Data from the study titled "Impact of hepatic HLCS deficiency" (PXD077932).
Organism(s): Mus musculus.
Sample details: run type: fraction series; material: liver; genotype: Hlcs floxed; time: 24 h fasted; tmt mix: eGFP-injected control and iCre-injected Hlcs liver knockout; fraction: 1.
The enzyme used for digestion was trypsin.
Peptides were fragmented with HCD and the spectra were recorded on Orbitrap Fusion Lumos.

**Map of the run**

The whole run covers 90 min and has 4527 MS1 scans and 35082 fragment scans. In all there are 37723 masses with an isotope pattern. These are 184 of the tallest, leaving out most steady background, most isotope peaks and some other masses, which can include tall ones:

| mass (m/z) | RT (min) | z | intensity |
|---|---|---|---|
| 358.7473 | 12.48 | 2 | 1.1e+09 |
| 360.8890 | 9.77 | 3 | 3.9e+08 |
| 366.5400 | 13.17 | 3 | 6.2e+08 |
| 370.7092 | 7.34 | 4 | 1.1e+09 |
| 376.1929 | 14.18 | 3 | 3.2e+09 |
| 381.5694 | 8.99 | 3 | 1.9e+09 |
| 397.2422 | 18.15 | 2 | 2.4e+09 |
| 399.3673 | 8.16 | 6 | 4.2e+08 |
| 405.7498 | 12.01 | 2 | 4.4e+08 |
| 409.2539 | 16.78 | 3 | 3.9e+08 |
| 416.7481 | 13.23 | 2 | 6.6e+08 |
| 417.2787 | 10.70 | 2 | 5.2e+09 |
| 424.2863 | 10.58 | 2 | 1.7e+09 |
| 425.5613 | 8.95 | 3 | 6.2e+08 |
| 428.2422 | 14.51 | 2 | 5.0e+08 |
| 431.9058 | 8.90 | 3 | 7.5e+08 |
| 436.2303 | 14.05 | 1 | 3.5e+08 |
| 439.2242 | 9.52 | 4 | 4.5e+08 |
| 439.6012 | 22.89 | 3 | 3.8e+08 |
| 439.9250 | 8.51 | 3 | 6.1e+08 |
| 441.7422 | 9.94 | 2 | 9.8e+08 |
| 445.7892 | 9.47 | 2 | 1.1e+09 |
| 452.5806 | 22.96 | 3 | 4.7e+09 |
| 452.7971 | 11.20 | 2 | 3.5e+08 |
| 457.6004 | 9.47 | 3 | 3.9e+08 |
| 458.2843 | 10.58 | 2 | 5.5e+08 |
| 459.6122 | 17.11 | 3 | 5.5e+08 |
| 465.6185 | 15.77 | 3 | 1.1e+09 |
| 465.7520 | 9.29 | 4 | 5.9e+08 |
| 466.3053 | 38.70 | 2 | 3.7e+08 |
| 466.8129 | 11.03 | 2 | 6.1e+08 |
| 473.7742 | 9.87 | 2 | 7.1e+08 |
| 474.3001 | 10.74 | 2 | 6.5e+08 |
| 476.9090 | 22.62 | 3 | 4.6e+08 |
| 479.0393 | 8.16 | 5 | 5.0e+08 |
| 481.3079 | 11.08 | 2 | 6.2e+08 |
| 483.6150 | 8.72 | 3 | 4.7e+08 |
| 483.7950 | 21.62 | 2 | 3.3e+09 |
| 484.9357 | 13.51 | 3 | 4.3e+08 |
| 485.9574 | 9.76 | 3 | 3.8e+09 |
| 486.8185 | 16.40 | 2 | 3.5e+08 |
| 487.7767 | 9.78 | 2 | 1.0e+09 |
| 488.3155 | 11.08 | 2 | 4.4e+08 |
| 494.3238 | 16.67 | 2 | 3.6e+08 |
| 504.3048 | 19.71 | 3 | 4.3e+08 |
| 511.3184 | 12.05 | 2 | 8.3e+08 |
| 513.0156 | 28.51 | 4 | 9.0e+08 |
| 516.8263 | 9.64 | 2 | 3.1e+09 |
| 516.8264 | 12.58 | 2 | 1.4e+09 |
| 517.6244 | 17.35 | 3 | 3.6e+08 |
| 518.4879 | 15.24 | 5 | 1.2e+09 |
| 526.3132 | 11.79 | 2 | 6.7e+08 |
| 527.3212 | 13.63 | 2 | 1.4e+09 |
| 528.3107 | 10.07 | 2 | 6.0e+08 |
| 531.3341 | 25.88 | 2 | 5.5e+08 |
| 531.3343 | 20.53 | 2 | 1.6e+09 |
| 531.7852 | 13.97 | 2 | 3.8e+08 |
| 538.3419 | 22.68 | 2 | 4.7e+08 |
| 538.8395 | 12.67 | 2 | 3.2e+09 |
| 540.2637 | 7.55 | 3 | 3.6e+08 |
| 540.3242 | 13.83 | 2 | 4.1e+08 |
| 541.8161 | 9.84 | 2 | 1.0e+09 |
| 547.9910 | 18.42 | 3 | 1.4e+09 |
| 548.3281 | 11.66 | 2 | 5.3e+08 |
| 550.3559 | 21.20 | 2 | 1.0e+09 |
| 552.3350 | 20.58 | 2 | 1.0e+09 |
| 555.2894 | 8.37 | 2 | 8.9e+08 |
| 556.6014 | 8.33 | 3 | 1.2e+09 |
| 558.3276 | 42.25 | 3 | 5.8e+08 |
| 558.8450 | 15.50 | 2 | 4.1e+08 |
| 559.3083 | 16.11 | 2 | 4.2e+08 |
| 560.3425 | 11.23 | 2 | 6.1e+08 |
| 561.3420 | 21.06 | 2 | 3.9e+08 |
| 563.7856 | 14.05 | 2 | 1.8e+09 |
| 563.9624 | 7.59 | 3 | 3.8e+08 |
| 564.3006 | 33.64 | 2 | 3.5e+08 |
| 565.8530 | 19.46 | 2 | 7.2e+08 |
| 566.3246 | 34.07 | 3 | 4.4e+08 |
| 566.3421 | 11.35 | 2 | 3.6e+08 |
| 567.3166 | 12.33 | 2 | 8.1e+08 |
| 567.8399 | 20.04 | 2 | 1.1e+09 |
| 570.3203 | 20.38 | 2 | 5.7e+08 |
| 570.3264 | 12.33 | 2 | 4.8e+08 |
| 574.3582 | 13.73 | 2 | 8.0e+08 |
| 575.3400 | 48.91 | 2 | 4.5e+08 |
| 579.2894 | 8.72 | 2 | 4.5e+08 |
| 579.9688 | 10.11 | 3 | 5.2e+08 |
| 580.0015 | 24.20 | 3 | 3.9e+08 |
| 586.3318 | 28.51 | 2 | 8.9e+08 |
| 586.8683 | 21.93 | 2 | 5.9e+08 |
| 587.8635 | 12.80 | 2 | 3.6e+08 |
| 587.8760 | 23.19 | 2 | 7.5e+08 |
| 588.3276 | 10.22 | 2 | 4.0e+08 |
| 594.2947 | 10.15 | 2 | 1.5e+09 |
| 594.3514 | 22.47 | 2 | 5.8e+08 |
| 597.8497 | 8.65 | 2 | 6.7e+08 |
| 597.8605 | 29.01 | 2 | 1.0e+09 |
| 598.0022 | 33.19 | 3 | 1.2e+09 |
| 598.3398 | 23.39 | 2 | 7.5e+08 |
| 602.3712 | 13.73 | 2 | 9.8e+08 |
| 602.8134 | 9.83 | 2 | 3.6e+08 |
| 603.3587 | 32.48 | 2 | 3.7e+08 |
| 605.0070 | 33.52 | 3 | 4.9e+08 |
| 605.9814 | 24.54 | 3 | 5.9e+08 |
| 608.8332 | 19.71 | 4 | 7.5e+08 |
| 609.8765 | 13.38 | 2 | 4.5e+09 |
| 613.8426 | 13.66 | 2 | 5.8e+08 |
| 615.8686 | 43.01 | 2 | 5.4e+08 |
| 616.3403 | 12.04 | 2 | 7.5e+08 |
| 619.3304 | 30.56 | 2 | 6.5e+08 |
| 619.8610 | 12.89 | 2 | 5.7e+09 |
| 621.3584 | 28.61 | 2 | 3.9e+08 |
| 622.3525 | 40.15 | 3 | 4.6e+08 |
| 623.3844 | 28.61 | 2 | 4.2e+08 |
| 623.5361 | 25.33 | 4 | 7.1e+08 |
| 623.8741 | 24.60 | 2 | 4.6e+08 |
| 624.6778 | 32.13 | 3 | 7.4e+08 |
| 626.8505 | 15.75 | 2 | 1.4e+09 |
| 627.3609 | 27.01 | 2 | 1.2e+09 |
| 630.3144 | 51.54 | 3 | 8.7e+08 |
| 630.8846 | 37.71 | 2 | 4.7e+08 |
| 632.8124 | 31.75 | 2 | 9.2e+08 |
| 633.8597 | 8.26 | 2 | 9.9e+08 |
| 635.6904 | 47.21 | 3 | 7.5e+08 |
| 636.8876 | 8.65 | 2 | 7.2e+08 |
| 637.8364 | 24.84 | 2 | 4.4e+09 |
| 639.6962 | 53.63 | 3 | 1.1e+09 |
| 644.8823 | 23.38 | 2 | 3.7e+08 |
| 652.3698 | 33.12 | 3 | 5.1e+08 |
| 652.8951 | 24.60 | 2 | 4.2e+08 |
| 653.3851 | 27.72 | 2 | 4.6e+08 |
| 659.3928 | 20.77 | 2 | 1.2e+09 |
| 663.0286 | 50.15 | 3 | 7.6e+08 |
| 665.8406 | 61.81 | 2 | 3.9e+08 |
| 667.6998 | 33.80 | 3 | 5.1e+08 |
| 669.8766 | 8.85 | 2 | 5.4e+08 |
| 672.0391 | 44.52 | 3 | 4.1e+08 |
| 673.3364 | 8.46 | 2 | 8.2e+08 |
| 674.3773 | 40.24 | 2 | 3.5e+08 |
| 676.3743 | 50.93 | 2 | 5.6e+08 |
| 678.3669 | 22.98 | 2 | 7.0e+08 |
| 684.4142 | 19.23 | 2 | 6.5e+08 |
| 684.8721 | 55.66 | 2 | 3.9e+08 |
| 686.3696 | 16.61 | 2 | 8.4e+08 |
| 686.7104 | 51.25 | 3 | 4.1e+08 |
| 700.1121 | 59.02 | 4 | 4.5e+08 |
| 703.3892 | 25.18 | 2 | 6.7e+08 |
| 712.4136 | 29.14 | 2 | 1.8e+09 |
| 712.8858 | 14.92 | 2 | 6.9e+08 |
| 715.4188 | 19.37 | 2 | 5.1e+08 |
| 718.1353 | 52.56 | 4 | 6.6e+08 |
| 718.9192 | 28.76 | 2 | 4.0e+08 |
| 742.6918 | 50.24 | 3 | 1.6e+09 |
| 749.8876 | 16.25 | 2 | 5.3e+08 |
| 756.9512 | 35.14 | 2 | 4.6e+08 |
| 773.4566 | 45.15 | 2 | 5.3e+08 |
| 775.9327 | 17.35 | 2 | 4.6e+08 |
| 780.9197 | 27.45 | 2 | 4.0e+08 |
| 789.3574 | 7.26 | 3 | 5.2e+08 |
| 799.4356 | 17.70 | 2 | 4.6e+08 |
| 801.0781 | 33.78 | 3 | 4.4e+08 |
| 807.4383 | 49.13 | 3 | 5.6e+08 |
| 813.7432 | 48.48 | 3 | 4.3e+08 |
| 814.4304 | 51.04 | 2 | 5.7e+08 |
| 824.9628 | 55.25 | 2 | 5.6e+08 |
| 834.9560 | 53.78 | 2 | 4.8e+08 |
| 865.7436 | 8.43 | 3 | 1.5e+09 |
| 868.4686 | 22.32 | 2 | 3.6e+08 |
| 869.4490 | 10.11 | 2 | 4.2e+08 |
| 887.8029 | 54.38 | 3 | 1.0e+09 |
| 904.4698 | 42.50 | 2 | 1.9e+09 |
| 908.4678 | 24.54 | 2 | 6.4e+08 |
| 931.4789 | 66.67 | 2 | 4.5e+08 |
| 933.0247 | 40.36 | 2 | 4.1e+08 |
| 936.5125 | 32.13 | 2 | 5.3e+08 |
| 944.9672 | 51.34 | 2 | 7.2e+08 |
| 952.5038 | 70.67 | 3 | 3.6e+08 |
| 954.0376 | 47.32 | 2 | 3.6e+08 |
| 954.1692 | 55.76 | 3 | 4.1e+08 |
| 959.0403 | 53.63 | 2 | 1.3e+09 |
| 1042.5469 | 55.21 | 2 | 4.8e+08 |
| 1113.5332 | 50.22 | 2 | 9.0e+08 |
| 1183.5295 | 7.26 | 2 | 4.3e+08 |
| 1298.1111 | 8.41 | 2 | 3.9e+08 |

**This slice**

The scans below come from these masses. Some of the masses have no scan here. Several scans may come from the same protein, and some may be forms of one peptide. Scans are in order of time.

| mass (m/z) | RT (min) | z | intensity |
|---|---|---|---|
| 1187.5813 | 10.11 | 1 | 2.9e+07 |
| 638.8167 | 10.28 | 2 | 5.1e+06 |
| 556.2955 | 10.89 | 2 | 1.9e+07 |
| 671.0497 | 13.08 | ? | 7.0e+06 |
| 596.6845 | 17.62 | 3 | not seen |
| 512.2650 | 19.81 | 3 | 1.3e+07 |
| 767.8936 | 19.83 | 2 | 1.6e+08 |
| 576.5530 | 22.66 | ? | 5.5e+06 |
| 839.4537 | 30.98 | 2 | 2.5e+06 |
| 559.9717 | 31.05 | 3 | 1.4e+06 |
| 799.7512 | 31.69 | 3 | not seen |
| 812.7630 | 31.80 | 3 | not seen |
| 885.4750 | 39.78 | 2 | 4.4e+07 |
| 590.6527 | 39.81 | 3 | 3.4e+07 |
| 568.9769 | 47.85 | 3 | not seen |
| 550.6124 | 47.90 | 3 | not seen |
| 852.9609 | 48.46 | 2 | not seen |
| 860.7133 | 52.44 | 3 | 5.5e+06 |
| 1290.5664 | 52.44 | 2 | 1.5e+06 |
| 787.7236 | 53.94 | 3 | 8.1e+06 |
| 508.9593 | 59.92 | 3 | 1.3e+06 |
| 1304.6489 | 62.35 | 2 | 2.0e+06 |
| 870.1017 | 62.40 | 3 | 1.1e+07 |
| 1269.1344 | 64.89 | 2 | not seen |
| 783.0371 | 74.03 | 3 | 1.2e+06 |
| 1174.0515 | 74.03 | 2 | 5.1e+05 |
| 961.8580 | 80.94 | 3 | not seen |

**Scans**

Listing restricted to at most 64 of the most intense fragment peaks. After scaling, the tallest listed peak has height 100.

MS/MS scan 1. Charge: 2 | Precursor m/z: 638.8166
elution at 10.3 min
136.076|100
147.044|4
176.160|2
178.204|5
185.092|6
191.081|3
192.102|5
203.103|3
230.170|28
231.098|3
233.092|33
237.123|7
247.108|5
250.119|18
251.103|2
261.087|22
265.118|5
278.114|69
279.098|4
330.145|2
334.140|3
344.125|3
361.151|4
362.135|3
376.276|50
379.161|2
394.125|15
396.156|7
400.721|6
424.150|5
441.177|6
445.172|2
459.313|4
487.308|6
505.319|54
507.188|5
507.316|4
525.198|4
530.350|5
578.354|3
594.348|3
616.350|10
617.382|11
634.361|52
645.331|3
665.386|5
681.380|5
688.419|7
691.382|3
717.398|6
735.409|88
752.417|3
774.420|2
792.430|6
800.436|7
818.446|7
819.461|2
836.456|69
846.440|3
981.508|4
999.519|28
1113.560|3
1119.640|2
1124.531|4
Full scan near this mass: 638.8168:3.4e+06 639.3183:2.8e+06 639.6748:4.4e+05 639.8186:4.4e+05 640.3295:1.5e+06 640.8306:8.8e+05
Sequence: YNYTTEEK[+229.1629] - 99%
Protein: Cytoplasmic FMR1-interacting protein 1 (Cyfip1, Q7TMB8)
Marked peaks: 376.276 y1 +K[+229.1629], 505.319 y2 +E, 634.361 y3 +E, 735.409 y4 +T, 836.456 y5 +T, 999.519 y6 +Y, 1113.560 y7 +N, 278.114 b2 +YN, 441.177 b3 +Y, 487.308 y2-H2O, 616.350 y3-H2O, 717.398 y4-H2O, 818.446 y5-H2O, 981.508 y6-H2O, 261.087 b2-NH3, 424.150 b3-NH3, 525.198 b4-NH3, 250.119 a2, 185.092 internal-TT-H2O, 203.103 internal-TT, 231.098 internal-TE, 237.123 internal-YT-CO, 247.108 internal-YT-H2O, 265.118 internal-YT, 361.151 internal-NYT-H2O, 379.161 internal-NYT, 136.076 imm(Y), 230.170 tag ion

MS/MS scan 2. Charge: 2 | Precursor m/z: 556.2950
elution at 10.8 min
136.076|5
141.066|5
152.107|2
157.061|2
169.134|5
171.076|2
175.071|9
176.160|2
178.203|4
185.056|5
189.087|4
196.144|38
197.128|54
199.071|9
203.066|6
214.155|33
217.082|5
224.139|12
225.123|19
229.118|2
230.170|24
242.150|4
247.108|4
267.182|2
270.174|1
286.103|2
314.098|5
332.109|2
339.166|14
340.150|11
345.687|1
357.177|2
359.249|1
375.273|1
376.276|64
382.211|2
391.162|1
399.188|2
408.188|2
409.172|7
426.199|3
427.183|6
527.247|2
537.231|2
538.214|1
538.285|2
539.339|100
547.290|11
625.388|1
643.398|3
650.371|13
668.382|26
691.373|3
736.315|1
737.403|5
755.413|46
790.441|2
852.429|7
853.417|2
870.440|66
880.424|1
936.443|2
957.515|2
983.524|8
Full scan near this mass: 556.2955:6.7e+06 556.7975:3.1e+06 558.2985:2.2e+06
Sequence: QLDSEYK[+229.1629] - 99%
Protein: Transmembrane protein 19 (Tmem19, Q91W52)
Marked peaks: 376.276 y1 +K[+229.1629], 539.339 y2 +Y, 668.382 y3 +E, 755.413 y4 +S, 870.440 y5 +D, 983.524 y6 +L, 242.150 b2 +QL, 357.177 b3 +D, 736.315 b6 +SEY, 359.249 y1-NH3, 650.371 y3-H2O, 737.403 y4-H2O, 852.429 y5-H2O, 853.417 y5-NH3, 224.139 b2-H2O, 225.123 b2-NH3, 339.166 b3-H2O, 340.150 b3-NH3, 426.199 b4-H2O, 427.183 b4-NH3, 214.155 a2, 547.290 parent-H2O^2, 175.071 internal-DS-CO, 185.056 internal-DS-H2O, 189.087 internal-SE-CO, 199.071 internal-SE-H2O, 203.066 internal-DS, 217.082 internal-SE, 229.118 internal-LD, 314.098 internal-DSE-H2O, 332.109 internal-DSE, 136.076 imm(Y), 230.170 tag ion

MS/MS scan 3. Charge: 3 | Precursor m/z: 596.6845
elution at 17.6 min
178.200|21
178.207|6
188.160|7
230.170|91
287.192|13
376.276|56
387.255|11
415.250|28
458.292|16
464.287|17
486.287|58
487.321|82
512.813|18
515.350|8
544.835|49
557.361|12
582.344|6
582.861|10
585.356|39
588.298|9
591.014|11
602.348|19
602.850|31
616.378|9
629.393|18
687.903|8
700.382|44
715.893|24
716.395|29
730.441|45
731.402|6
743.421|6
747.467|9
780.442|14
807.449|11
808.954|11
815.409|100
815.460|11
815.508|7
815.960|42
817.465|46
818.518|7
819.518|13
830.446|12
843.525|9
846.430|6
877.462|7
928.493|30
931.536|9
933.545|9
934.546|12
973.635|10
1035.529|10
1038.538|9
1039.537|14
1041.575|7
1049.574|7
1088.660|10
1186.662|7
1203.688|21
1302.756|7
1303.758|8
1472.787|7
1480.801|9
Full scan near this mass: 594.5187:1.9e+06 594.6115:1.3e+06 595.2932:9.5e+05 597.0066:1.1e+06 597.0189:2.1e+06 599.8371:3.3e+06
Sequence: [+229.1629]-GQAVN[+0.9840]DLITNRK[+229.1629] - 99%
Protein: Carboxylesterase 1F (Ces1f, Q91WU0)
Marked peaks: 376.276 y1 +K[+229.1629], 747.467 y4 +TNR, 973.635 y6 +LI, 487.321 y6^2, 1088.660 y7 +D, 544.835 y7^2, 1203.688 y8 +N[+0.9840], 602.348 y8^2, 1302.756 y9 +V, 287.192 b1 +[+229.1629]-G, 415.250 b2 +Q, 486.287 b3 +A, 585.356 b4 +V, 700.382 b5 +N[+0.9840], 815.409 b6 +D, 928.493 b7 +L, 1041.575 b8 +I, 515.350 y2-NH3, 629.393 y3-NH3, 730.441 y4-NH3, 843.525 y5-NH3, 1186.662 y8-NH3, 387.255 a2, 458.292 a3, 557.361 a4, 591.014 parent-NH3^3, 230.170 tag ion, 1303.758 y9 13C

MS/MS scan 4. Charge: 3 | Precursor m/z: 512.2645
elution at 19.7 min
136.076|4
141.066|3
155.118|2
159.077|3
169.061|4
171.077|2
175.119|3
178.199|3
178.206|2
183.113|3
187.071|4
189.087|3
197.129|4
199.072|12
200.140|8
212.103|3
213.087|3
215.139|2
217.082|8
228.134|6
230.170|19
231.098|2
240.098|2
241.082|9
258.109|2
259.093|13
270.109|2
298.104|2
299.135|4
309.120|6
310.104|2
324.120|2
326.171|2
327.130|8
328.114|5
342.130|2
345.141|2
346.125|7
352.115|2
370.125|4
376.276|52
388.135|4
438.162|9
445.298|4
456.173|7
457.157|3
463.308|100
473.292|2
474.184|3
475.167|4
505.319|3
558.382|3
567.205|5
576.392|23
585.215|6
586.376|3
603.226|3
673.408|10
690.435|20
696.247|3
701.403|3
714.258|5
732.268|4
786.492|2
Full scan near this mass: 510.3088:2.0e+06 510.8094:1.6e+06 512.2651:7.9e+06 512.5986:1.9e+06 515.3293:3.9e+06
Sequence: EGASEEEINLSK[+229.1629] - 99%
Protein: Carboxylesterase 1F (Ces1f, Q91WU0) (or a close relative)
Marked peaks: 376.276 y1 +K[+229.1629], 463.308 y2 +S, 576.392 y3 +L, 690.435 y4 +N, 187.071 b2 +EG, 258.109 b3 +A, 345.141 b4 +S, 474.184 b5 +E, 603.226 b6 +E, 732.268 b7 +E, 445.298 y2-H2O, 558.382 y3-H2O, 673.408 y4-NH3, 786.492 y5-NH3, 169.061 b2-H2O, 240.098 b3-H2O, 327.130 b4-H2O, 456.173 b5-H2O, 585.215 b6-H2O, 714.258 b7-H2O, 159.077 a2, 189.087 internal-SE-CO, 199.072 internal-SE-H2O, 200.140 internal-IN-CO, 217.082 internal-SE, 228.134 internal-IN, 231.098 internal-EE-CO, 241.082 internal-EE-H2O, 259.093 internal-EE, 328.114 internal-SEE-H2O, 346.125 internal-SEE, 370.125 internal-EEE-H2O, 388.135 internal-EEE, 475.167 internal-SEEE, 230.170 tag ion

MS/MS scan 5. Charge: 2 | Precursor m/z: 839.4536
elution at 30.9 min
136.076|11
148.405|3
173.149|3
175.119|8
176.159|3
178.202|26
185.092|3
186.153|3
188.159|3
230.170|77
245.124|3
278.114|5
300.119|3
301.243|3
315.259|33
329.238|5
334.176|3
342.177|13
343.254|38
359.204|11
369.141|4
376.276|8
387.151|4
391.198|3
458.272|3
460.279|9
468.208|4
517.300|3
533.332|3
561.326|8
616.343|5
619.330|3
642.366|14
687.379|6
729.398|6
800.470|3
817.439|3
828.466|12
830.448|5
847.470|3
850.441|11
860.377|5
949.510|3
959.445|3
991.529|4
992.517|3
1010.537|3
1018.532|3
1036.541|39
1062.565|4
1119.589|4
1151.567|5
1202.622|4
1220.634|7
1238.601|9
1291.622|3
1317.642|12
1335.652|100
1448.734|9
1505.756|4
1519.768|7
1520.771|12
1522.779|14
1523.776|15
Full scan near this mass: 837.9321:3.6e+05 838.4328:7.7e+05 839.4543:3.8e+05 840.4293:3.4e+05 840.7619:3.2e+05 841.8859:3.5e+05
Sequence: [+229.1629]-LPSN[+0.9840]SVYAGTVPSR - 99%
Protein: Mitochondrial antiviral-signaling protein (Mavs, Q8VCF0)
Marked peaks: 175.119 y1 +R, 359.204 y3 +PS, 458.272 y4 +V, 616.343 y6 +GT, 687.379 y7 +A, 850.441 y8 +Y, 949.510 y9 +V, 1036.541 y10 +S, 1151.567 y11 +N[+0.9840], 1238.601 y12 +S, 1335.652 y13 +P, 343.254 b1 +[+229.1629]-L, 642.366 b4 +PSN[+0.9840], 729.398 b5 +S, 828.466 b6 +V, 991.529 b7 +Y, 1062.565 b8 +A, 1119.589 b9 +G, 1220.634 b10 +T, 245.124 y2-NH3, 342.177 y3-NH3, 1018.532 y10-H2O, 1317.642 y13-H2O, 1202.622 b10-H2O, 315.259 a1, 800.470 a6, 830.448 parent-H2O^2, 185.092 internal-PS, 300.119 internal-PSN[+0.9840], 334.176 internal-VYA, 387.151 internal-PSN[+0.9840]S, 391.198 internal-VYAG, 136.076 imm(Y), 230.170 tag ion

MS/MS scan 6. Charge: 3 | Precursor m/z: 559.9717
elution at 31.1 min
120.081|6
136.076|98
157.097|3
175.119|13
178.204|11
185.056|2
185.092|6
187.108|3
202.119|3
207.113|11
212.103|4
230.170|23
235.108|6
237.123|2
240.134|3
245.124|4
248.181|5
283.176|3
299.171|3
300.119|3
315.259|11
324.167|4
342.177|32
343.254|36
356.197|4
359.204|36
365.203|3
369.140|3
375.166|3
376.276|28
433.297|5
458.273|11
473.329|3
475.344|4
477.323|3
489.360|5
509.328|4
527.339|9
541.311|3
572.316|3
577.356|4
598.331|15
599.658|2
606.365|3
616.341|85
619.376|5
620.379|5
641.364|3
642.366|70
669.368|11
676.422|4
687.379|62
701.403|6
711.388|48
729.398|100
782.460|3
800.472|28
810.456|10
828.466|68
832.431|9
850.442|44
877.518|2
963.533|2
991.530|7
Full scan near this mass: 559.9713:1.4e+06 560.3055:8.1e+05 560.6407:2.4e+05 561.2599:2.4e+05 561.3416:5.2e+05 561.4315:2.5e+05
The same neutral mass as scan 5, at another charge and at about the same time. Recurring here: scan 5's b6, b7, y1, y3, y4, y6, y7 and y8.
Sequence: [+229.1629]-LPSN[+0.9840]SVYAGTVPSR - 99%
Protein: Mitochondrial antiviral-signaling protein (Mavs, Q8VCF0)
Marked peaks: 175.119 y1 +R, 359.204 y3 +PS, 458.273 y4 +V, 616.341 y6 +GT, 687.379 y7 +A, 850.442 y8 +Y, 343.254 b1 +[+229.1629]-L, 527.339 b3 +PS, 642.366 b4 +N[+0.9840], 729.398 b5 +S, 828.466 b6 +V, 991.530 b7 +Y, 245.124 y2-NH3, 342.177 y3-NH3, 541.311 y5-H2O, 598.331 y6-H2O, 669.368 y7-H2O, 832.431 y8-H2O, 509.328 b3-H2O, 711.388 b5-H2O, 810.456 b6-H2O, 315.259 a1, 701.403 a5, 800.472 a6, 963.533 a7, 157.097 internal-PS-CO, 185.092 internal-PS, 187.108 internal-SV, 207.113 internal-YA-CO, 235.108 internal-YA, 300.119 internal-PSN[+0.9840], 136.076 imm(Y), 230.170 tag ion

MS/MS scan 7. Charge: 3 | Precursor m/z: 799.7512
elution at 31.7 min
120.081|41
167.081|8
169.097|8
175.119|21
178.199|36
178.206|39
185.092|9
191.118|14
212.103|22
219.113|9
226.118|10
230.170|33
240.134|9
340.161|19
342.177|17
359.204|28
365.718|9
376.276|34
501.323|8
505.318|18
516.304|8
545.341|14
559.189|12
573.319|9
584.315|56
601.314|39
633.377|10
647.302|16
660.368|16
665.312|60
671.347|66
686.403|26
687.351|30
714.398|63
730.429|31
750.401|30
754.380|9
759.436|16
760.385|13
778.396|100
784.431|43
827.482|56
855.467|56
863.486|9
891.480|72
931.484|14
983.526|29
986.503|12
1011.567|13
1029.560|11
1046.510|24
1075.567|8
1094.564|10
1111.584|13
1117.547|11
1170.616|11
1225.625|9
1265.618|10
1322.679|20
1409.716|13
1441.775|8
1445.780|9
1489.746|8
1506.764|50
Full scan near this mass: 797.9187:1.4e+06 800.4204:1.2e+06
Sequence: [+229.1629]-M[+15.9949]SGGSLIPSPNQQALSPQPSR - 99%
Protein: Mitochondrial antiviral-signaling protein (Mavs, Q8VCF0)
Marked peaks: 175.119 y1 +R, 359.204 y3 +PS, 584.315 y5 +PQ, 671.347 y6 +S, 784.431 y7 +L, 855.467 y8 +A, 983.526 y9 +Q, 1111.584 y10 +Q, 1225.625 y11 +N, 1322.679 y12 +P, 1409.716 y13 +S, 1506.764 y14 +P, 665.312 b5, 778.396 b6 +L, 891.480 b7 +I, 1075.567 b9 +PS, 342.177 y3-NH3, 1094.564 y10-NH3, 1489.746 y14-NH3, 601.314 b5-CH4SO, 647.302 b5-H2O, 714.398 b6-CH4SO, 760.385 b6-H2O, 827.482 b7-CH4SO, 1011.567 b9-CH4SO, 750.401 a6, 863.486 a7, 167.081 internal-PS-H2O, 185.092 internal-PS, 212.103 internal-PN, 226.118 internal-PQ, 340.161 internal-PNQ, 230.170 tag ion

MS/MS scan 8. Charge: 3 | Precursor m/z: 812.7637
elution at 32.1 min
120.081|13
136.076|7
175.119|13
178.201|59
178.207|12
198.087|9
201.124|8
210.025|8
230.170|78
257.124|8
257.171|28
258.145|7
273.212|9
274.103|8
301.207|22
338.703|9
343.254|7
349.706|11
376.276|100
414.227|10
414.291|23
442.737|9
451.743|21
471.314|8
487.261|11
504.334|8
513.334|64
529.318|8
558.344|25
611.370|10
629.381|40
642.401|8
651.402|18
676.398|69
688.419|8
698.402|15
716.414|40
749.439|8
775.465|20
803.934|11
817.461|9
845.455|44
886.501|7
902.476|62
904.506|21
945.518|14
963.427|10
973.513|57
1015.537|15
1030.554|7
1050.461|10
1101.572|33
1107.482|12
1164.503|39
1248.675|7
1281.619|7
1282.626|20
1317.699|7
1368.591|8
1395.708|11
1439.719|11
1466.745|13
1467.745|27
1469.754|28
Sequence: none found

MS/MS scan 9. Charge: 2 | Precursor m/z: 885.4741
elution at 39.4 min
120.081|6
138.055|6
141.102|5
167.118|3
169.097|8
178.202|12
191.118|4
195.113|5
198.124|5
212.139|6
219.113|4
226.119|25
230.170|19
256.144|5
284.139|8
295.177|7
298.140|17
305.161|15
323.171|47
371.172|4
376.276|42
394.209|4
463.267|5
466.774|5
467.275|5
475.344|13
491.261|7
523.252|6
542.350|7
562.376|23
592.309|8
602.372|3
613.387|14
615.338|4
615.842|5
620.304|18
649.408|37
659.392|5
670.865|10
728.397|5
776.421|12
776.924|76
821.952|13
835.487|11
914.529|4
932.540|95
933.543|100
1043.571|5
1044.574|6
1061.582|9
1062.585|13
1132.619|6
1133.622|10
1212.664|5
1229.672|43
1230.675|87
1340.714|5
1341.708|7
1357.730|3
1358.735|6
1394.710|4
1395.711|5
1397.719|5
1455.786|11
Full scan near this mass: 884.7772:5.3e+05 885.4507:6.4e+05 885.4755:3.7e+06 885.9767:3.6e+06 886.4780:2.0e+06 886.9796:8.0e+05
Sequence: FAPPQPAEPWSSVK[+229.1629] - 99%
Protein: Carboxylesterase 1F (Ces1f, Q91WU0) (or a close relative)
Marked peaks: 376.276 y1 +K[+229.1629], 475.344 y2 +V, 562.376 y3 +S, 649.408 y4 +S, 835.487 y5 +W, 932.540 y6 +P, 1061.582 y7 +E, 1132.619 y8 +A, 1229.672 y9 +P, 615.338 y9^2, 1357.730 y10 +Q, 776.421 y12^2 +PP, 219.113 b2 +FA, 914.529 y6-H2O, 1043.571 y7-H2O, 1340.714 y10-NH3, 191.118 a2, 298.140 internal-PAE, 323.171 internal-PPQ, 371.172 internal-PWS, 394.209 internal-APPQ, 491.261 internal-PPQPA, 523.252 internal-PQPAE, 620.304 internal-PPQPAE, 120.081 imm(F), 230.170 tag ion, 615.842 y9^2 13C, 933.543 y6 13C, 1044.574 y7-H2O 13C, 1341.708 y10-NH3 13C

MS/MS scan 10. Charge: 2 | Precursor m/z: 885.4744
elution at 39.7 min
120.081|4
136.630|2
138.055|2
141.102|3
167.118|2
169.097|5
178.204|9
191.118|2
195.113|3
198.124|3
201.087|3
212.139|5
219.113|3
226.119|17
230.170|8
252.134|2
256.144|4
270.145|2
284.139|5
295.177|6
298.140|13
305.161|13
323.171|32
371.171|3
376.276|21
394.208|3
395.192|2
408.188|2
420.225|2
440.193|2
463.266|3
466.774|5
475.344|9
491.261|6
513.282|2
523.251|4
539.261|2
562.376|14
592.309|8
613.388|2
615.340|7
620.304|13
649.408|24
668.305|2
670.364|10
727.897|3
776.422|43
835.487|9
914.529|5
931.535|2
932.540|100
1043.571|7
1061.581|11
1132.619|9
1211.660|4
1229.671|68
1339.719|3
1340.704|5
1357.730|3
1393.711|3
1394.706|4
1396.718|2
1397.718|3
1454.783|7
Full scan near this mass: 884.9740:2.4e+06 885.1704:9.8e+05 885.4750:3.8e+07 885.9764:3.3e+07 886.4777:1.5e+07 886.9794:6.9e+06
Same precursor as scan 9 and at about the same time. Shared peaks include scan 9's y5, y6, y7, y8, y9, y9^2, y10 and y12^2.
Sequence: FAPPQPAEPWSSVK[+229.1629] - 99%
Protein: Carboxylesterase 1F (Ces1f, Q91WU0) (or a close relative)
Marked peaks: 376.276 y1 +K[+229.1629], 475.344 y2 +V, 562.376 y3 +S, 649.408 y4 +S, 835.487 y5 +W, 932.540 y6 +P, 1061.581 y7 +E, 1132.619 y8 +A, 1229.671 y9 +P, 615.340 y9^2, 1357.730 y10 +Q, 1454.783 y11 +P, 727.897 y11^2, 776.422 y12^2 +P, 219.113 b2 +FA, 914.529 y6-H2O, 1043.571 y7-H2O, 1211.660 y9-H2O, 1339.719 y10-H2O, 1340.704 y10-NH3, 670.364 y10-H2O^2, 191.118 a2, 141.102 internal-AP-CO, 167.118 internal-PP-CO, 169.097 internal-AP, 195.113 internal-PP, 198.124 internal-PQ-CO, 201.087 internal-AE, 226.119 internal-PQ, 256.144 internal-PW-CO, 284.139 internal-PW, 298.140 internal-PAE, 323.171 internal-PPQ, 371.171 internal-PWS, 394.208 internal-APPQ, 395.192 internal-PAEP, 420.225 internal-PPQP, 491.261 internal-PPQPA, 523.251 internal-PQPAE, 620.304 internal-PPQPAE, 668.305 internal-PAEPWS, 120.081 imm(F), 230.170 tag ion

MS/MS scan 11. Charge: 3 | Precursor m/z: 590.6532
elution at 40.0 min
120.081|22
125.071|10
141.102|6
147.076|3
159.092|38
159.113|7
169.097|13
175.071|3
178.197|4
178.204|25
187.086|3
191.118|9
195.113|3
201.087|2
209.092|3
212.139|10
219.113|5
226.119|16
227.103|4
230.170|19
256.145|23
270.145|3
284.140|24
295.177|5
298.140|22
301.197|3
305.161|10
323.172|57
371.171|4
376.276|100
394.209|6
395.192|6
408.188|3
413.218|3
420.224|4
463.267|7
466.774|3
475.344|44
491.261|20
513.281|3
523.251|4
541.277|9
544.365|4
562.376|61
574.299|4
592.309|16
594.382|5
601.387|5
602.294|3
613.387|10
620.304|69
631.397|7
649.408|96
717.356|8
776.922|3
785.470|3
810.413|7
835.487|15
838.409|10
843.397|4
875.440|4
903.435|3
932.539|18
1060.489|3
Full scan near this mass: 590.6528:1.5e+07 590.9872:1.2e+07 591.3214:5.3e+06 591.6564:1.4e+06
The same neutral mass as scan 10, in a different charge state and at about the same time. Recurring here: that scan's b2, y1, y2, y3, y4, y5 and y6.
Sequence: FAPPQPAEPWSSVK[+229.1629] - 99%
Protein: Carboxylesterase 1F (Ces1f, Q91WU0) (or a close relative)
Marked peaks: 376.276 y1 +K[+229.1629], 475.344 y2 +V, 562.376 y3 +S, 649.408 y4 +S, 835.487 y5 +W, 932.539 y6 +P, 466.774 y6^2, 219.113 b2 +FA, 413.218 b4 +PP, 541.277 b5 +Q, 838.409 b8 +PAE, 544.365 y3-H2O, 631.397 y4-H2O, 191.118 a2, 513.281 a5, 810.413 a8, 141.102 internal-AP-CO, 147.076 internal-SS-CO, 169.097 internal-AP, 175.071 internal-SS, 195.113 internal-PP, 201.087 internal-AE, 209.092 internal-EP-H2O, 226.119 internal-PQ, 227.103 internal-EP, 256.145 internal-PW-CO, 284.140 internal-PW, 298.140 internal-PAE, 323.172 internal-PPQ, 371.171 internal-PWS, 394.209 internal-APPQ, 395.192 internal-PAEP, 420.224 internal-PPQP, 491.261 internal-PPQPA, 523.251 internal-PQPAE, 620.304 internal-PPQPAE, 120.081 imm(F), 159.092 imm(W), 230.170 tag ion

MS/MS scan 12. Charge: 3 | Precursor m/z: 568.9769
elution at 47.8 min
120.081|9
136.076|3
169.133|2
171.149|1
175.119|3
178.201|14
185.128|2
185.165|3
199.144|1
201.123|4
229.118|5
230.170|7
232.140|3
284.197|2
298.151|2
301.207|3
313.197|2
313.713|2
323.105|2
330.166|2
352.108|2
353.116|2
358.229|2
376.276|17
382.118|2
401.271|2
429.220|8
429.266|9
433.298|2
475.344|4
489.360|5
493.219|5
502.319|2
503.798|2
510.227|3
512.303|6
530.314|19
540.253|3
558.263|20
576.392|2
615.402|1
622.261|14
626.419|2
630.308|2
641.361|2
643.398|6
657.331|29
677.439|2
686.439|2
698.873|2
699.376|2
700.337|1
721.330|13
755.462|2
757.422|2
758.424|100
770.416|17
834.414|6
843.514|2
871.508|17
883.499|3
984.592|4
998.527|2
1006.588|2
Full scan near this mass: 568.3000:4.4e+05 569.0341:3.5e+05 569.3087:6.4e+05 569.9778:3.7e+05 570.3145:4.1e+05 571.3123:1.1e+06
Sequence: [+229.1629]-AGATLDILVENM[+15.9949]GR - 99%
Protein: Beta-galactosidase (Glb1, P23780)
Marked peaks: 175.119 y1 +R, 232.140 y2 +G, 493.219 y4 +NM[+15.9949], 622.261 y5 +E, 721.330 y6 +V, 834.414 y7 +L, 301.207 b1 +[+229.1629]-A, 358.229 b2 +G, 429.266 b3 +A, 530.314 b4 +T, 643.398 b5 +L, 758.424 b6 +D, 871.508 b7 +I, 984.592 b8 +L, 429.220 y4-CH4SO, 558.263 y5-CH4SO, 657.331 y6-CH4SO, 770.416 y7-CH4SO, 883.499 y8-CH4SO, 998.527 y9-CH4SO, 512.303 b4-H2O, 401.271 a3, 502.319 a4, 615.402 a5, 843.514 a7, 201.123 internal-LD-CO, 229.118 internal-LD, 330.166 internal-TLD, 230.170 tag ion

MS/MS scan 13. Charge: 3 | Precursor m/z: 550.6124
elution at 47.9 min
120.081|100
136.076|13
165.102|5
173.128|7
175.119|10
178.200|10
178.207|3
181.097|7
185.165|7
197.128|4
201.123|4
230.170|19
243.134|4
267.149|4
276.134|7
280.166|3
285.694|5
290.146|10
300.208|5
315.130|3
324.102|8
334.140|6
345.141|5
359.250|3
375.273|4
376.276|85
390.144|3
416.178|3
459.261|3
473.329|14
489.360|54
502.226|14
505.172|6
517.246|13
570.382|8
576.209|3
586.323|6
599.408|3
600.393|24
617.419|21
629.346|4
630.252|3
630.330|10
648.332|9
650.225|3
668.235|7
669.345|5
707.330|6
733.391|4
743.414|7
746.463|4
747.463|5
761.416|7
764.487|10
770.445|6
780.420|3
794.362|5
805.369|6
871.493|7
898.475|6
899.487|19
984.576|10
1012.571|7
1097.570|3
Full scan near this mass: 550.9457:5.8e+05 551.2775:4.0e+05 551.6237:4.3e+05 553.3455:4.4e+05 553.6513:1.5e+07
Sequence: YC[+57.0215]TQDAFFQIK[+229.1629] - 99%
Protein: Delta(3,5)-Delta(2,4)-dienoyl-CoA isomerase, mitochondrial (Ech1, O35459)
Marked peaks: 376.276 y1 +K[+229.1629], 489.360 y2 +I, 617.419 y3 +Q, 764.487 y4 +F, 324.102 b2 +YC[+57.0215], 668.235 b5 +TQD, 359.250 y1-NH3, 599.408 y3-H2O, 600.393 y3-NH3, 747.463 y4-NH3, 650.225 b5-H2O, 276.134 internal-FQ, 315.130 internal-QDA, 334.140 internal-DAF, 345.141 internal-TQD, 390.144 internal-C[+57.0215]TQ, 416.178 internal-TQDA, 505.172 internal-C[+57.0215]TQD, 120.081 imm(F), 136.076 imm(Y), 230.170 tag ion

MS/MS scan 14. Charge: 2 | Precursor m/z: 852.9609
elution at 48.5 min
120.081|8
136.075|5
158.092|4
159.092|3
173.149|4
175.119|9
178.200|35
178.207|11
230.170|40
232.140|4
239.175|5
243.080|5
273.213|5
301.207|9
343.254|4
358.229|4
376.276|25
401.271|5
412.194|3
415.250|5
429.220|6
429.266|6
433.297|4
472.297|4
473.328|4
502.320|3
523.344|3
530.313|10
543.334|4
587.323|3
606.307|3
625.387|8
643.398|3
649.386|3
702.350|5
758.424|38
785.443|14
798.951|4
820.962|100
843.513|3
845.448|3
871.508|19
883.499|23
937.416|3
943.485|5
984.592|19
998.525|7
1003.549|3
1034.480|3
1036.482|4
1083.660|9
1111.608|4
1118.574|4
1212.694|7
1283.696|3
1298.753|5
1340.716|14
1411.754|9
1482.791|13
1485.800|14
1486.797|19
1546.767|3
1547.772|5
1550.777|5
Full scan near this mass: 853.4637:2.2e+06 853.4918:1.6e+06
The same neutral mass as scan 12, at another charge. Recurring here: that scan's b3, b4, b5, b6, b7, b8, y1 and y2.
Sequence: [+229.1629]-AGATLDILVENM[+15.9949]GR - 99%
Protein: Beta-galactosidase (Glb1, P23780)
Marked peaks: 175.119 y1 +R, 232.140 y2 +G, 301.207 b1 +[+229.1629]-A, 358.229 b2 +G, 429.266 b3 +A, 530.313 b4 +T, 643.398 b5 +L, 758.424 b6 +D, 871.508 b7 +I, 984.592 b8 +L, 1083.660 b9 +V, 1212.694 b10 +E, 158.092 y1-NH3, 429.220 y4-CH4SO, 883.499 y8-CH4SO, 998.525 y9-CH4SO, 1111.608 y10-CH4SO, 1283.696 y12-CH4SO, 1340.716 y13-CH4SO, 625.387 b5-H2O, 273.213 a1, 401.271 a3, 502.320 a4, 843.513 a7, 820.962 parent-CH4SO^2, 230.170 tag ion

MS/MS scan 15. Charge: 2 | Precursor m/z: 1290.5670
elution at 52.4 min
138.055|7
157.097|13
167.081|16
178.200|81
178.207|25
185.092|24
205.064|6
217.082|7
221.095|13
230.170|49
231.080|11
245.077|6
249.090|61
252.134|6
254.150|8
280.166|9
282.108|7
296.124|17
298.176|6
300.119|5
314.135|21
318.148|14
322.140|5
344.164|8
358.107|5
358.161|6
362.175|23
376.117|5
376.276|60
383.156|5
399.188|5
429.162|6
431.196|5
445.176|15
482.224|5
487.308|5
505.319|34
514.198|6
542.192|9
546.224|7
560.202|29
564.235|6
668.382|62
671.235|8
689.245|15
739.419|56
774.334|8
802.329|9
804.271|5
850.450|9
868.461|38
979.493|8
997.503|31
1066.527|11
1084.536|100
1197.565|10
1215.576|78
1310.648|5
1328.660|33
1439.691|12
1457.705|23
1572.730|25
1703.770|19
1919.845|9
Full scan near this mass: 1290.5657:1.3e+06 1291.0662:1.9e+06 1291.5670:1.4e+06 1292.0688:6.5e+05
Sequence: M[+15.9949]TLSDPSEMDELMSEEAYEK[+229.1629] - 99%
Protein: Glycine cleavage system H protein, mitochondrial (Gcsh, Q91WK5)
Marked peaks: 376.276 y1 +K[+229.1629], 505.319 y2 +E, 668.382 y3 +Y, 739.419 y4 +A, 868.461 y5 +E, 997.503 y6 +E, 1084.536 y7 +S, 1215.576 y8 +M, 1328.660 y9 +L, 1457.705 y10 +E, 1572.730 y11 +D, 1703.770 y12 +M, 1919.845 y14 +SE, 249.090 b2 +M[+15.9949]T, 362.175 b3 +L, 564.235 b5 +SD, 487.308 y2-H2O, 850.450 y5-H2O, 979.493 y6-H2O, 1066.527 y7-H2O, 1197.565 y8-H2O, 1310.648 y9-H2O, 1439.691 y10-H2O, 185.092 b2-CH4SO, 231.080 b2-H2O, 298.176 b3-CH4SO, 344.164 b3-H2O, 431.196 b4-H2O, 546.224 b5-H2O, 221.095 a2, 217.082 internal-SE, 245.077 internal-DE, 282.108 internal-SDP-H2O, 296.124 internal-PSE-H2O, 300.119 internal-SDP, 314.135 internal-PSE, 358.107 internal-EMD-H2O, 358.161 internal-DEL, 376.117 internal-EMD, 429.162 internal-DPSE, 445.176 internal-PSEM, 560.202 internal-PSEMD, 689.245 internal-PSEMDE, 230.170 tag ion

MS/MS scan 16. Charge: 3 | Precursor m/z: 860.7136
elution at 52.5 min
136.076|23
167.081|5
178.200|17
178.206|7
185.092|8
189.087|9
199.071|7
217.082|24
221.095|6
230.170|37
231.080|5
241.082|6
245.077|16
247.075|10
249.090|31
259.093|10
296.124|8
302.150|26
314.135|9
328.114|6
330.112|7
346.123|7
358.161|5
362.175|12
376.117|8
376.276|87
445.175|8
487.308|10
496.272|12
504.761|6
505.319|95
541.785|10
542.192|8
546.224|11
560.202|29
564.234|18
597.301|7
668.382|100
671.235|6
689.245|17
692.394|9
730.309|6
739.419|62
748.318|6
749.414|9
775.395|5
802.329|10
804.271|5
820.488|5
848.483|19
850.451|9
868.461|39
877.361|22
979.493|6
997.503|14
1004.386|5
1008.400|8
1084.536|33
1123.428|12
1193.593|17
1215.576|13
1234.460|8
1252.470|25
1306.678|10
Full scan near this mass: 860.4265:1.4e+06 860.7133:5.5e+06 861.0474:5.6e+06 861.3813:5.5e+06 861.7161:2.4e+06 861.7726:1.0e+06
Same neutral mass as scan 15, at another charge and at about the same time. Shared peaks include that scan's y1, y2, y3, y4, y5, y6, y7 and y8.
Sequence: M[+15.9949]TLSDPSEMDELMSEEAYEK[+229.1629] - 99%
Protein: Glycine cleavage system H protein, mitochondrial (Gcsh, Q91WK5)
Marked peaks: 376.276 y1 +K[+229.1629], 505.319 y2 +E, 668.382 y3 +Y, 739.419 y4 +A, 868.461 y5 +E, 997.503 y6 +E, 1084.536 y7 +S, 1215.576 y8 +M, 249.090 b2 +M[+15.9949]T, 362.175 b3 +L, 564.234 b5 +SD, 748.318 b7 +PS, 877.361 b8 +E, 1008.400 b9 +M, 1123.428 b10 +D, 1252.470 b11 +E, 487.308 y2-H2O, 850.451 y5-H2O, 979.493 y6-H2O, 185.092 b2-CH4SO, 231.080 b2-H2O, 546.224 b5-H2O, 730.309 b7-H2O, 1234.460 b11-H2O, 221.095 a2, 189.087 internal-SE-CO, 199.071 internal-SE-H2O, 217.082 internal-SE, 241.082 internal-EE-H2O, 245.077 internal-DE, 247.075 internal-MD, 259.093 internal-EE, 296.124 internal-PSE-H2O, 314.135 internal-PSE, 328.114 internal-SEE-H2O, 346.123 internal-SEE, 358.161 internal-DEL, 376.117 internal-EMD, 445.175 internal-PSEM, 560.202 internal-PSEMD, 689.245 internal-PSEMDE, 136.076 imm(Y), 230.170 tag ion

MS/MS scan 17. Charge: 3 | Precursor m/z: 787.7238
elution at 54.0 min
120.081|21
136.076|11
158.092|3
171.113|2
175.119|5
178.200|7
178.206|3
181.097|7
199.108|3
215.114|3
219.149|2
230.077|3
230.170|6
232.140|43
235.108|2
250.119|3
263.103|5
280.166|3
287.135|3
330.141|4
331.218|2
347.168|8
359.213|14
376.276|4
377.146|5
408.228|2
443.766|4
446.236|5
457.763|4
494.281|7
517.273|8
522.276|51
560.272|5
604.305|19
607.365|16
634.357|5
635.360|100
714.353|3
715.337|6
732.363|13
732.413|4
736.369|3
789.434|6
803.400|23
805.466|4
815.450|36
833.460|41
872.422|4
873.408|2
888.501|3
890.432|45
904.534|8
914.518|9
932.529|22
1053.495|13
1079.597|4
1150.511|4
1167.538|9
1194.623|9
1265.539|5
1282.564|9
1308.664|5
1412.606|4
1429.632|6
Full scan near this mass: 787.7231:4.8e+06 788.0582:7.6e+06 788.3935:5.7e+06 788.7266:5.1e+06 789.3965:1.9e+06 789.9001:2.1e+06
Sequence: [+229.1629]-EYIPTVFDNYSAQSAVDGR - 99%
Protein: Rho-related GTP-binding protein RhoG (Rhog, P84096)
Marked peaks: 175.119 y1 +R, 232.140 y2 +G, 347.168 y3 +D, 446.236 y4 +V, 517.273 y5 +A, 604.305 y6 +S, 732.363 y7 +Q, 803.400 y8 +A, 890.432 y9 +S, 1053.495 y10 +Y, 1167.538 y11 +N, 1282.564 y12 +D, 1429.632 y13 +F, 359.213 b1 +[+229.1629]-E, 522.276 b2 +Y, 635.360 b3 +I, 732.413 b4 +P, 833.460 b5 +T, 932.529 b6 +V, 1079.597 b7 +F, 1194.623 b8 +D, 1308.664 b9 +N, 158.092 y1-NH3, 215.114 y2-NH3, 330.141 y3-NH3, 714.353 y7-H2O, 715.337 y7-NH3, 872.422 y9-H2O, 873.408 y9-NH3, 1150.511 y11-NH3, 1265.539 y12-NH3, 1412.606 y13-NH3, 815.450 b5-H2O, 914.518 b6-H2O, 331.218 a1, 494.281 a2, 607.365 a3, 805.466 a5, 904.534 a6, 171.113 internal-AV, 181.097 internal-PT-H2O, 199.108 internal-PT, 230.077 internal-DN, 235.108 internal-FD-CO, 263.103 internal-FD, 287.135 internal-SAQ, 377.146 internal-FDN, 560.272 internal-PTVFD, 120.081 imm(F), 136.076 imm(Y), 230.170 tag ion

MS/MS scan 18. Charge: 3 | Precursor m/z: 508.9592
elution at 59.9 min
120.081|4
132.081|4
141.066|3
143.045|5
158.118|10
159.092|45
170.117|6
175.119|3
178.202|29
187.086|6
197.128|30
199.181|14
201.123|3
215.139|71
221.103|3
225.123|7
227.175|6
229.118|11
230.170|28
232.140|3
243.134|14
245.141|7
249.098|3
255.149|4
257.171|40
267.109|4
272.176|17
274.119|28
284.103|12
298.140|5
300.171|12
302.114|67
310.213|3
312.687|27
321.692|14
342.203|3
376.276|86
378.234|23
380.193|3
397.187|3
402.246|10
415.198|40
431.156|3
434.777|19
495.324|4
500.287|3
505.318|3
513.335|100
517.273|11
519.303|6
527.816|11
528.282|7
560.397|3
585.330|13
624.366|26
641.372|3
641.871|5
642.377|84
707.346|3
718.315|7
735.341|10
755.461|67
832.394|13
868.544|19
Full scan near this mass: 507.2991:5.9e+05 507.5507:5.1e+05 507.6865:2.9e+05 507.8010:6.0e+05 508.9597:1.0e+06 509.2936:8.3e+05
Sequence: ELIDWLIEHK[+229.1629] - 99%
Protein: DEP domain-containing mTOR-interacting protein (Deptor, Q570Y9)
Marked peaks: 376.276 y1 +K[+229.1629], 513.335 y2 +H, 257.171 y2^2, 642.377 y3 +E, 321.692 y3^2, 755.461 y4 +I, 378.234 y4^2, 868.544 y5 +L, 434.777 y5^2, 527.816 y6^2 +W, 585.330 y7^2 +D, 641.871 y8^2 +I, 243.134 b2 +EL, 495.324 y2-H2O, 624.366 y3-H2O, 312.687 y3-H2O^2, 519.303 y6-NH3^2, 225.123 b2-H2O, 215.139 a2, 199.181 internal-LI-CO, 201.123 internal-ID-CO, 227.175 internal-LI, 229.118 internal-ID, 249.098 internal-EH-H2O, 267.109 internal-EH, 272.176 internal-WL-CO, 274.119 internal-DW-CO, 300.171 internal-WL, 302.114 internal-DW, 342.203 internal-LID, 380.193 internal-IEH, 415.198 internal-IDW, 528.282 internal-LIDW, 159.092 imm(W), 230.170 tag ion

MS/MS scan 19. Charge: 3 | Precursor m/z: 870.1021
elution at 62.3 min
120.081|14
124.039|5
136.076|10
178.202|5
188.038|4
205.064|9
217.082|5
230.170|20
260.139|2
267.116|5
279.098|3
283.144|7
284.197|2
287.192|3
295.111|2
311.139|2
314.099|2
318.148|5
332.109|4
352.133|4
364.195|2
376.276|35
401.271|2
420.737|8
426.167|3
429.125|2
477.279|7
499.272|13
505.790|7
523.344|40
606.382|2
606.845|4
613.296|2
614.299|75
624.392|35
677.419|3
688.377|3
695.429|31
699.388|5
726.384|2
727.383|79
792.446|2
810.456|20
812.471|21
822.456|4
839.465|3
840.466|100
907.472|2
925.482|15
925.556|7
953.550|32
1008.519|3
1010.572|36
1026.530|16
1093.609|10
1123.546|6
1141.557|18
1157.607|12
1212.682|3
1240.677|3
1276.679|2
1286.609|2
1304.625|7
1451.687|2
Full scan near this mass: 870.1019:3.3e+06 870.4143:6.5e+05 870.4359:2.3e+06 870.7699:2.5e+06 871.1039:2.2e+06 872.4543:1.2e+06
Sequence: [+229.1629]-GPDDLLLGM[+15.9949]FYDTDDATFK[+229.1629] - 99%
Protein: CD302 antigen (Cd302, Q9DCG2)
Marked peaks: 376.276 y1 +K[+229.1629], 523.344 y2 +F, 624.392 y3 +T, 695.429 y4 +A, 810.456 y5 +D, 925.482 y6 +D, 1026.530 y7 +T, 1141.557 y8 +D, 1304.625 y9 +Y, 1451.687 y10 +F, 287.192 b1 +[+229.1629]-G, 499.272 b3 +PD, 614.299 b4 +D, 727.383 b5 +L, 840.466 b6 +L, 953.550 b7 +L, 1010.572 b8 +G, 1157.607 b9 +M[+15.9949], 606.382 y3-H2O, 677.419 y4-H2O, 792.446 y5-H2O, 907.472 y6-H2O, 1008.519 y7-H2O, 1123.546 y8-H2O, 1286.609 y9-H2O, 822.456 b6-H2O, 1093.609 b9-CH4SO, 1240.677 b10-CH4SO, 699.388 a5, 812.471 a6, 925.556 a7, 205.064 internal-GM[+15.9949], 217.082 internal-DT, 267.116 internal-M[+15.9949]F-CO, 279.098 internal-YD, 283.144 internal-FY-CO, 284.197 internal-LLG, 295.111 internal-M[+15.9949]F, 311.139 internal-FY, 314.099 internal-DTD-H2O, 318.148 internal-LGM[+15.9949], 332.109 internal-DTD, 352.133 internal-GM[+15.9949]F, 426.167 internal-FYD, 120.081 imm(F), 136.076 imm(Y), 230.170 tag ion

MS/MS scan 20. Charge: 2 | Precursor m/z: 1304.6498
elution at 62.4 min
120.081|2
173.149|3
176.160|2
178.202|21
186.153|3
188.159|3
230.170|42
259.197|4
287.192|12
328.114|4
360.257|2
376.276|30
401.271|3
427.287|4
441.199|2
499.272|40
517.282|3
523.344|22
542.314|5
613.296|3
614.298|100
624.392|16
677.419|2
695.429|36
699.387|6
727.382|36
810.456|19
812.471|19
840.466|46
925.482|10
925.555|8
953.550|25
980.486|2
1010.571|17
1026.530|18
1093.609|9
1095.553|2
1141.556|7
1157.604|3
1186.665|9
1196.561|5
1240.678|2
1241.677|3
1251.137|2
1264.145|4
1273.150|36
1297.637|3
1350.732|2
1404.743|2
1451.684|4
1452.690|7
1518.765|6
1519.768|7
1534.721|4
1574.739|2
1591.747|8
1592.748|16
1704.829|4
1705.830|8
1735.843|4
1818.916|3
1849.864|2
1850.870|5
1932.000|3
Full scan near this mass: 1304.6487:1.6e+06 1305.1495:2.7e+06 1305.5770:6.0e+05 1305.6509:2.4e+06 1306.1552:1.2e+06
The same neutral mass as scan 19, in a different charge state and at about the same time. Recurring here: that scan's y2, y3, y4, y5, y6, y7, y8 and y10.
Sequence: [+229.1629]-GPDDLLLGM[+15.9949]FYDTDDATFK[+229.1629] - 99%
Protein: CD302 antigen (Cd302, Q9DCG2)
Marked peaks: 376.276 y1 +K[+229.1629], 523.344 y2 +F, 624.392 y3 +T, 695.429 y4 +A, 810.456 y5 +D, 925.482 y6 +D, 1026.530 y7 +T, 1141.556 y8 +D, 1451.684 y10 +FY, 287.192 b1 +[+229.1629]-G, 499.272 b3 +PD, 614.298 b4 +D, 727.382 b5 +L, 840.466 b6 +L, 953.550 b7 +L, 1010.571 b8 +G, 1157.604 b9 +M[+15.9949], 677.419 y4-H2O, 1534.721 y11-CH4SO, 1591.747 y12-CH4SO, 1704.829 y13-CH4SO, 1093.609 b9-CH4SO, 1240.678 b10-CH4SO, 1518.765 b12-CH4SO, 1849.864 b15-CH4SO, 259.197 a1, 699.387 a5, 812.471 a6, 925.555 a7, 328.114 internal-PDD, 441.199 internal-PDDL, 120.081 imm(F), 230.170 tag ion, 1241.677 b10-CH4SO 13C, 1452.690 y10 13C, 1519.768 b12-CH4SO 13C, 1705.830 y13-CH4SO 13C, 1850.870 b15-CH4SO 13C

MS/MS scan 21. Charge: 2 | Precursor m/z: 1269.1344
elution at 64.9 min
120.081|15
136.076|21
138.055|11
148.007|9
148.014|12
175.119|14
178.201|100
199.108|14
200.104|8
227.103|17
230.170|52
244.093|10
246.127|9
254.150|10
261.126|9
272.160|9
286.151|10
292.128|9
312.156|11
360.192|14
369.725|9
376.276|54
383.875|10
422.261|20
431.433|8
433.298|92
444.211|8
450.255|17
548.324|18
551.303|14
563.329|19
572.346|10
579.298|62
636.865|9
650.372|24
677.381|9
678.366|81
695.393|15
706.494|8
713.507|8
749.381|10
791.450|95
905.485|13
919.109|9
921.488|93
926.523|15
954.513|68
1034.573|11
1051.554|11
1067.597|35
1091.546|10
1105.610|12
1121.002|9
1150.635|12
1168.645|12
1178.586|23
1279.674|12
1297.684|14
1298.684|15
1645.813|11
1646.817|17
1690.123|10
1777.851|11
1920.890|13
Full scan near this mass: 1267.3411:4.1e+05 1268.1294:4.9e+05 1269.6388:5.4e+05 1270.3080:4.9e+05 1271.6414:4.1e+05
Sequence: none found

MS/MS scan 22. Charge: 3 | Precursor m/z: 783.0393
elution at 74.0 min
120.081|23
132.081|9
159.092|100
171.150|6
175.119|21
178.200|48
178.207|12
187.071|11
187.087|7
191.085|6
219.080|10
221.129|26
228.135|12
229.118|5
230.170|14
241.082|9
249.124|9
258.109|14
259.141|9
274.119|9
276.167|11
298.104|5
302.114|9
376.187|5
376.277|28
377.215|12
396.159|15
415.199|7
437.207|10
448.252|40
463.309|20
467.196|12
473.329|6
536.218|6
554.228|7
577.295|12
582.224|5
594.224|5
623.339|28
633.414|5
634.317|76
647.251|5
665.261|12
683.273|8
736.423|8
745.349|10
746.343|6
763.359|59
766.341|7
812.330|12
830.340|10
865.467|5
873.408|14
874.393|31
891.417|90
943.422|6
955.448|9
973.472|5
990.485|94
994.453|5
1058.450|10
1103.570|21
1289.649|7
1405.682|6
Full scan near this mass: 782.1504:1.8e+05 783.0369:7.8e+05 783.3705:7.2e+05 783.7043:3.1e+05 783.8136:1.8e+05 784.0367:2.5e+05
Sequence: TFM[+15.9949]ASEFLDWLVQEGEATTR - 99%
Protein: DEP domain-containing mTOR-interacting protein (Deptor, Q570Y9)
Marked peaks: 175.119 y1 +R, 276.167 y2 +T, 377.215 y3 +T, 448.252 y4 +A, 577.295 y5 +E, 634.317 y6 +G, 763.359 y7 +E, 891.417 y8 +Q, 990.485 y9 +V, 1103.570 y10 +L, 1289.649 y11 +W, 249.124 b2 +TF, 396.159 b3 +M[+15.9949], 467.196 b4 +A, 554.228 b5 +S, 683.273 b6 +E, 830.340 b7 +F, 943.422 b8 +L, 1058.450 b9 +D, 259.141 y2-NH3, 745.349 y7-H2O, 873.408 y8-H2O, 874.393 y8-NH3, 437.207 y8-H2O^2, 536.218 b5-H2O, 665.261 b6-H2O, 766.341 b7-CH4SO, 812.330 b7-H2O, 994.453 b9-CH4SO, 221.129 a2, 187.071 internal-EG, 191.085 internal-M[+15.9949]A-CO, 219.080 internal-M[+15.9949]A, 228.135 internal-VQ, 229.118 internal-LD, 258.109 internal-QE, 274.119 internal-DW-CO, 302.114 internal-DW, 376.187 internal-FLD, 415.199 internal-LDW, 120.081 imm(F), 159.092 imm(W)

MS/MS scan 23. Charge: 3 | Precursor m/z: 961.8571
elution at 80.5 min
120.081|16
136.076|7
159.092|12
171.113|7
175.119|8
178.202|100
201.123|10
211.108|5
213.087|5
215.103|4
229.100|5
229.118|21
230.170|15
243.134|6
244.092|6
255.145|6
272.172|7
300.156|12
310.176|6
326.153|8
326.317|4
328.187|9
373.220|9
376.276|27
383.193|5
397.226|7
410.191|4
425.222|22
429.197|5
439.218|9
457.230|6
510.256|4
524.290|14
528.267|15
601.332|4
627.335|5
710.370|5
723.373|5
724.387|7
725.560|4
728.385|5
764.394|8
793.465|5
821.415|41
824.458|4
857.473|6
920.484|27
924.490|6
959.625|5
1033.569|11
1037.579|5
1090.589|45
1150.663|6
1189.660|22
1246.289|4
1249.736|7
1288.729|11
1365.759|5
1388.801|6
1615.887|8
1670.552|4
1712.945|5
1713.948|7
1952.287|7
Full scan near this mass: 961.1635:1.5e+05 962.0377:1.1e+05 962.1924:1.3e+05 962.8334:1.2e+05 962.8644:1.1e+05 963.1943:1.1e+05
Sequence: no peptide assigned

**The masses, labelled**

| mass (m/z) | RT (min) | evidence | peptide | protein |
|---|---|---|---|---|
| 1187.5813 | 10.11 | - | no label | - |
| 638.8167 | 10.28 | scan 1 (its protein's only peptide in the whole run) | YNYTTEEK[+229.1629] | Cyfip1 (rests on one peptide) |
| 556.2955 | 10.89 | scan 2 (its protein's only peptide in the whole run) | QLDSEYK[+229.1629] | Tmem19 (rests on one peptide) |
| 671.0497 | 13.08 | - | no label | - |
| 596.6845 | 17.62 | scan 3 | [+229.1629]-GQAVN[+0.9840]DLITNRK[+229.1629] | Ces1f |
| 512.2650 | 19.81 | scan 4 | EGASEEEINLSK[+229.1629] | Ces1f (or a close relative) |
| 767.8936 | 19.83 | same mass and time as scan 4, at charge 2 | EGASEEEINLSK[+229.1629] | Ces1f (or a close relative) |
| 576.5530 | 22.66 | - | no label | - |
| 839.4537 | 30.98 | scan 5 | [+229.1629]-LPSN[+0.9840]SVYAGTVPSR | Mavs |
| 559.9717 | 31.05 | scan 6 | [+229.1629]-LPSN[+0.9840]SVYAGTVPSR | Mavs |
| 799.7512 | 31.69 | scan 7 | [+229.1629]-M[+15.9949]SGGSLIPSPNQQALSPQPSR | Mavs |
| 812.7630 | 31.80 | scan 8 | no label | - |
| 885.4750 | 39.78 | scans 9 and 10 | FAPPQPAEPWSSVK[+229.1629] | Ces1f (or a close relative) |
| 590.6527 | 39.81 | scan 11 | FAPPQPAEPWSSVK[+229.1629] | Ces1f (or a close relative) |
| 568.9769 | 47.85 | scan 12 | [+229.1629]-AGATLDILVENM[+15.9949]GR | Glb1 |
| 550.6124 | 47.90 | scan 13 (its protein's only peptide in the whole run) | YC[+57.0215]TQDAFFQIK[+229.1629] | Ech1 (rests on one peptide) |
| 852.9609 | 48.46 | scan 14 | [+229.1629]-AGATLDILVENM[+15.9949]GR | Glb1 |
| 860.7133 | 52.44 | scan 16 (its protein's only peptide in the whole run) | M[+15.9949]TLSDPSEMDELMSEEAYEK[+229.1629] | Gcsh (rests on one peptide) |
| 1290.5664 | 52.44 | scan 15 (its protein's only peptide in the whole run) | M[+15.9949]TLSDPSEMDELMSEEAYEK[+229.1629] | Gcsh (rests on one peptide) |
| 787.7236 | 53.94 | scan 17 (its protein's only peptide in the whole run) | [+229.1629]-EYIPTVFDNYSAQSAVDGR | Rhog (rests on one peptide) |
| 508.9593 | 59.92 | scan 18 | ELIDWLIEHK[+229.1629] | Deptor |
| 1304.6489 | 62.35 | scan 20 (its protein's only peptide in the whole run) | [+229.1629]-GPDDLLLGM[+15.9949]FYDTDDATFK[+229.1629] | Cd302 (rests on one peptide) |
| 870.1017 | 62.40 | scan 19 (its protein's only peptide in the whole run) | [+229.1629]-GPDDLLLGM[+15.9949]FYDTDDATFK[+229.1629] | Cd302 (rests on one peptide) |
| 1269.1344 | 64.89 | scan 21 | no label | - |
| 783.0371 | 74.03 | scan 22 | TFM[+15.9949]ASEFLDWLVQEGEATTR | Deptor |
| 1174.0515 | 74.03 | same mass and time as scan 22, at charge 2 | TFM[+15.9949]ASEFLDWLVQEGEATTR | Deptor |
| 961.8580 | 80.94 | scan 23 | no label | - |

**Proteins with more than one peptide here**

- Scans 3, 4, 9, 10 and 11: 3 peptides of Carboxylesterase 1F (Ces1f, Q91WU0). These scans cover residues 65-78, 94-105 and 481-492 of its 561 residues. 2 of the peptides could also come from a close relative.
- Scans 5, 6 and 7: 2 peptides of Mitochondrial antiviral-signaling protein (Mavs, Q8VCF0). These scans cover residues 171-191 and 326-339 of its 503 residues.
- Scans 18 and 22: 2 peptides of DEP domain-containing mTOR-interacting protein (Deptor, Q570Y9). These scans cover residues 68-77 and 164-183 of its 409 residues.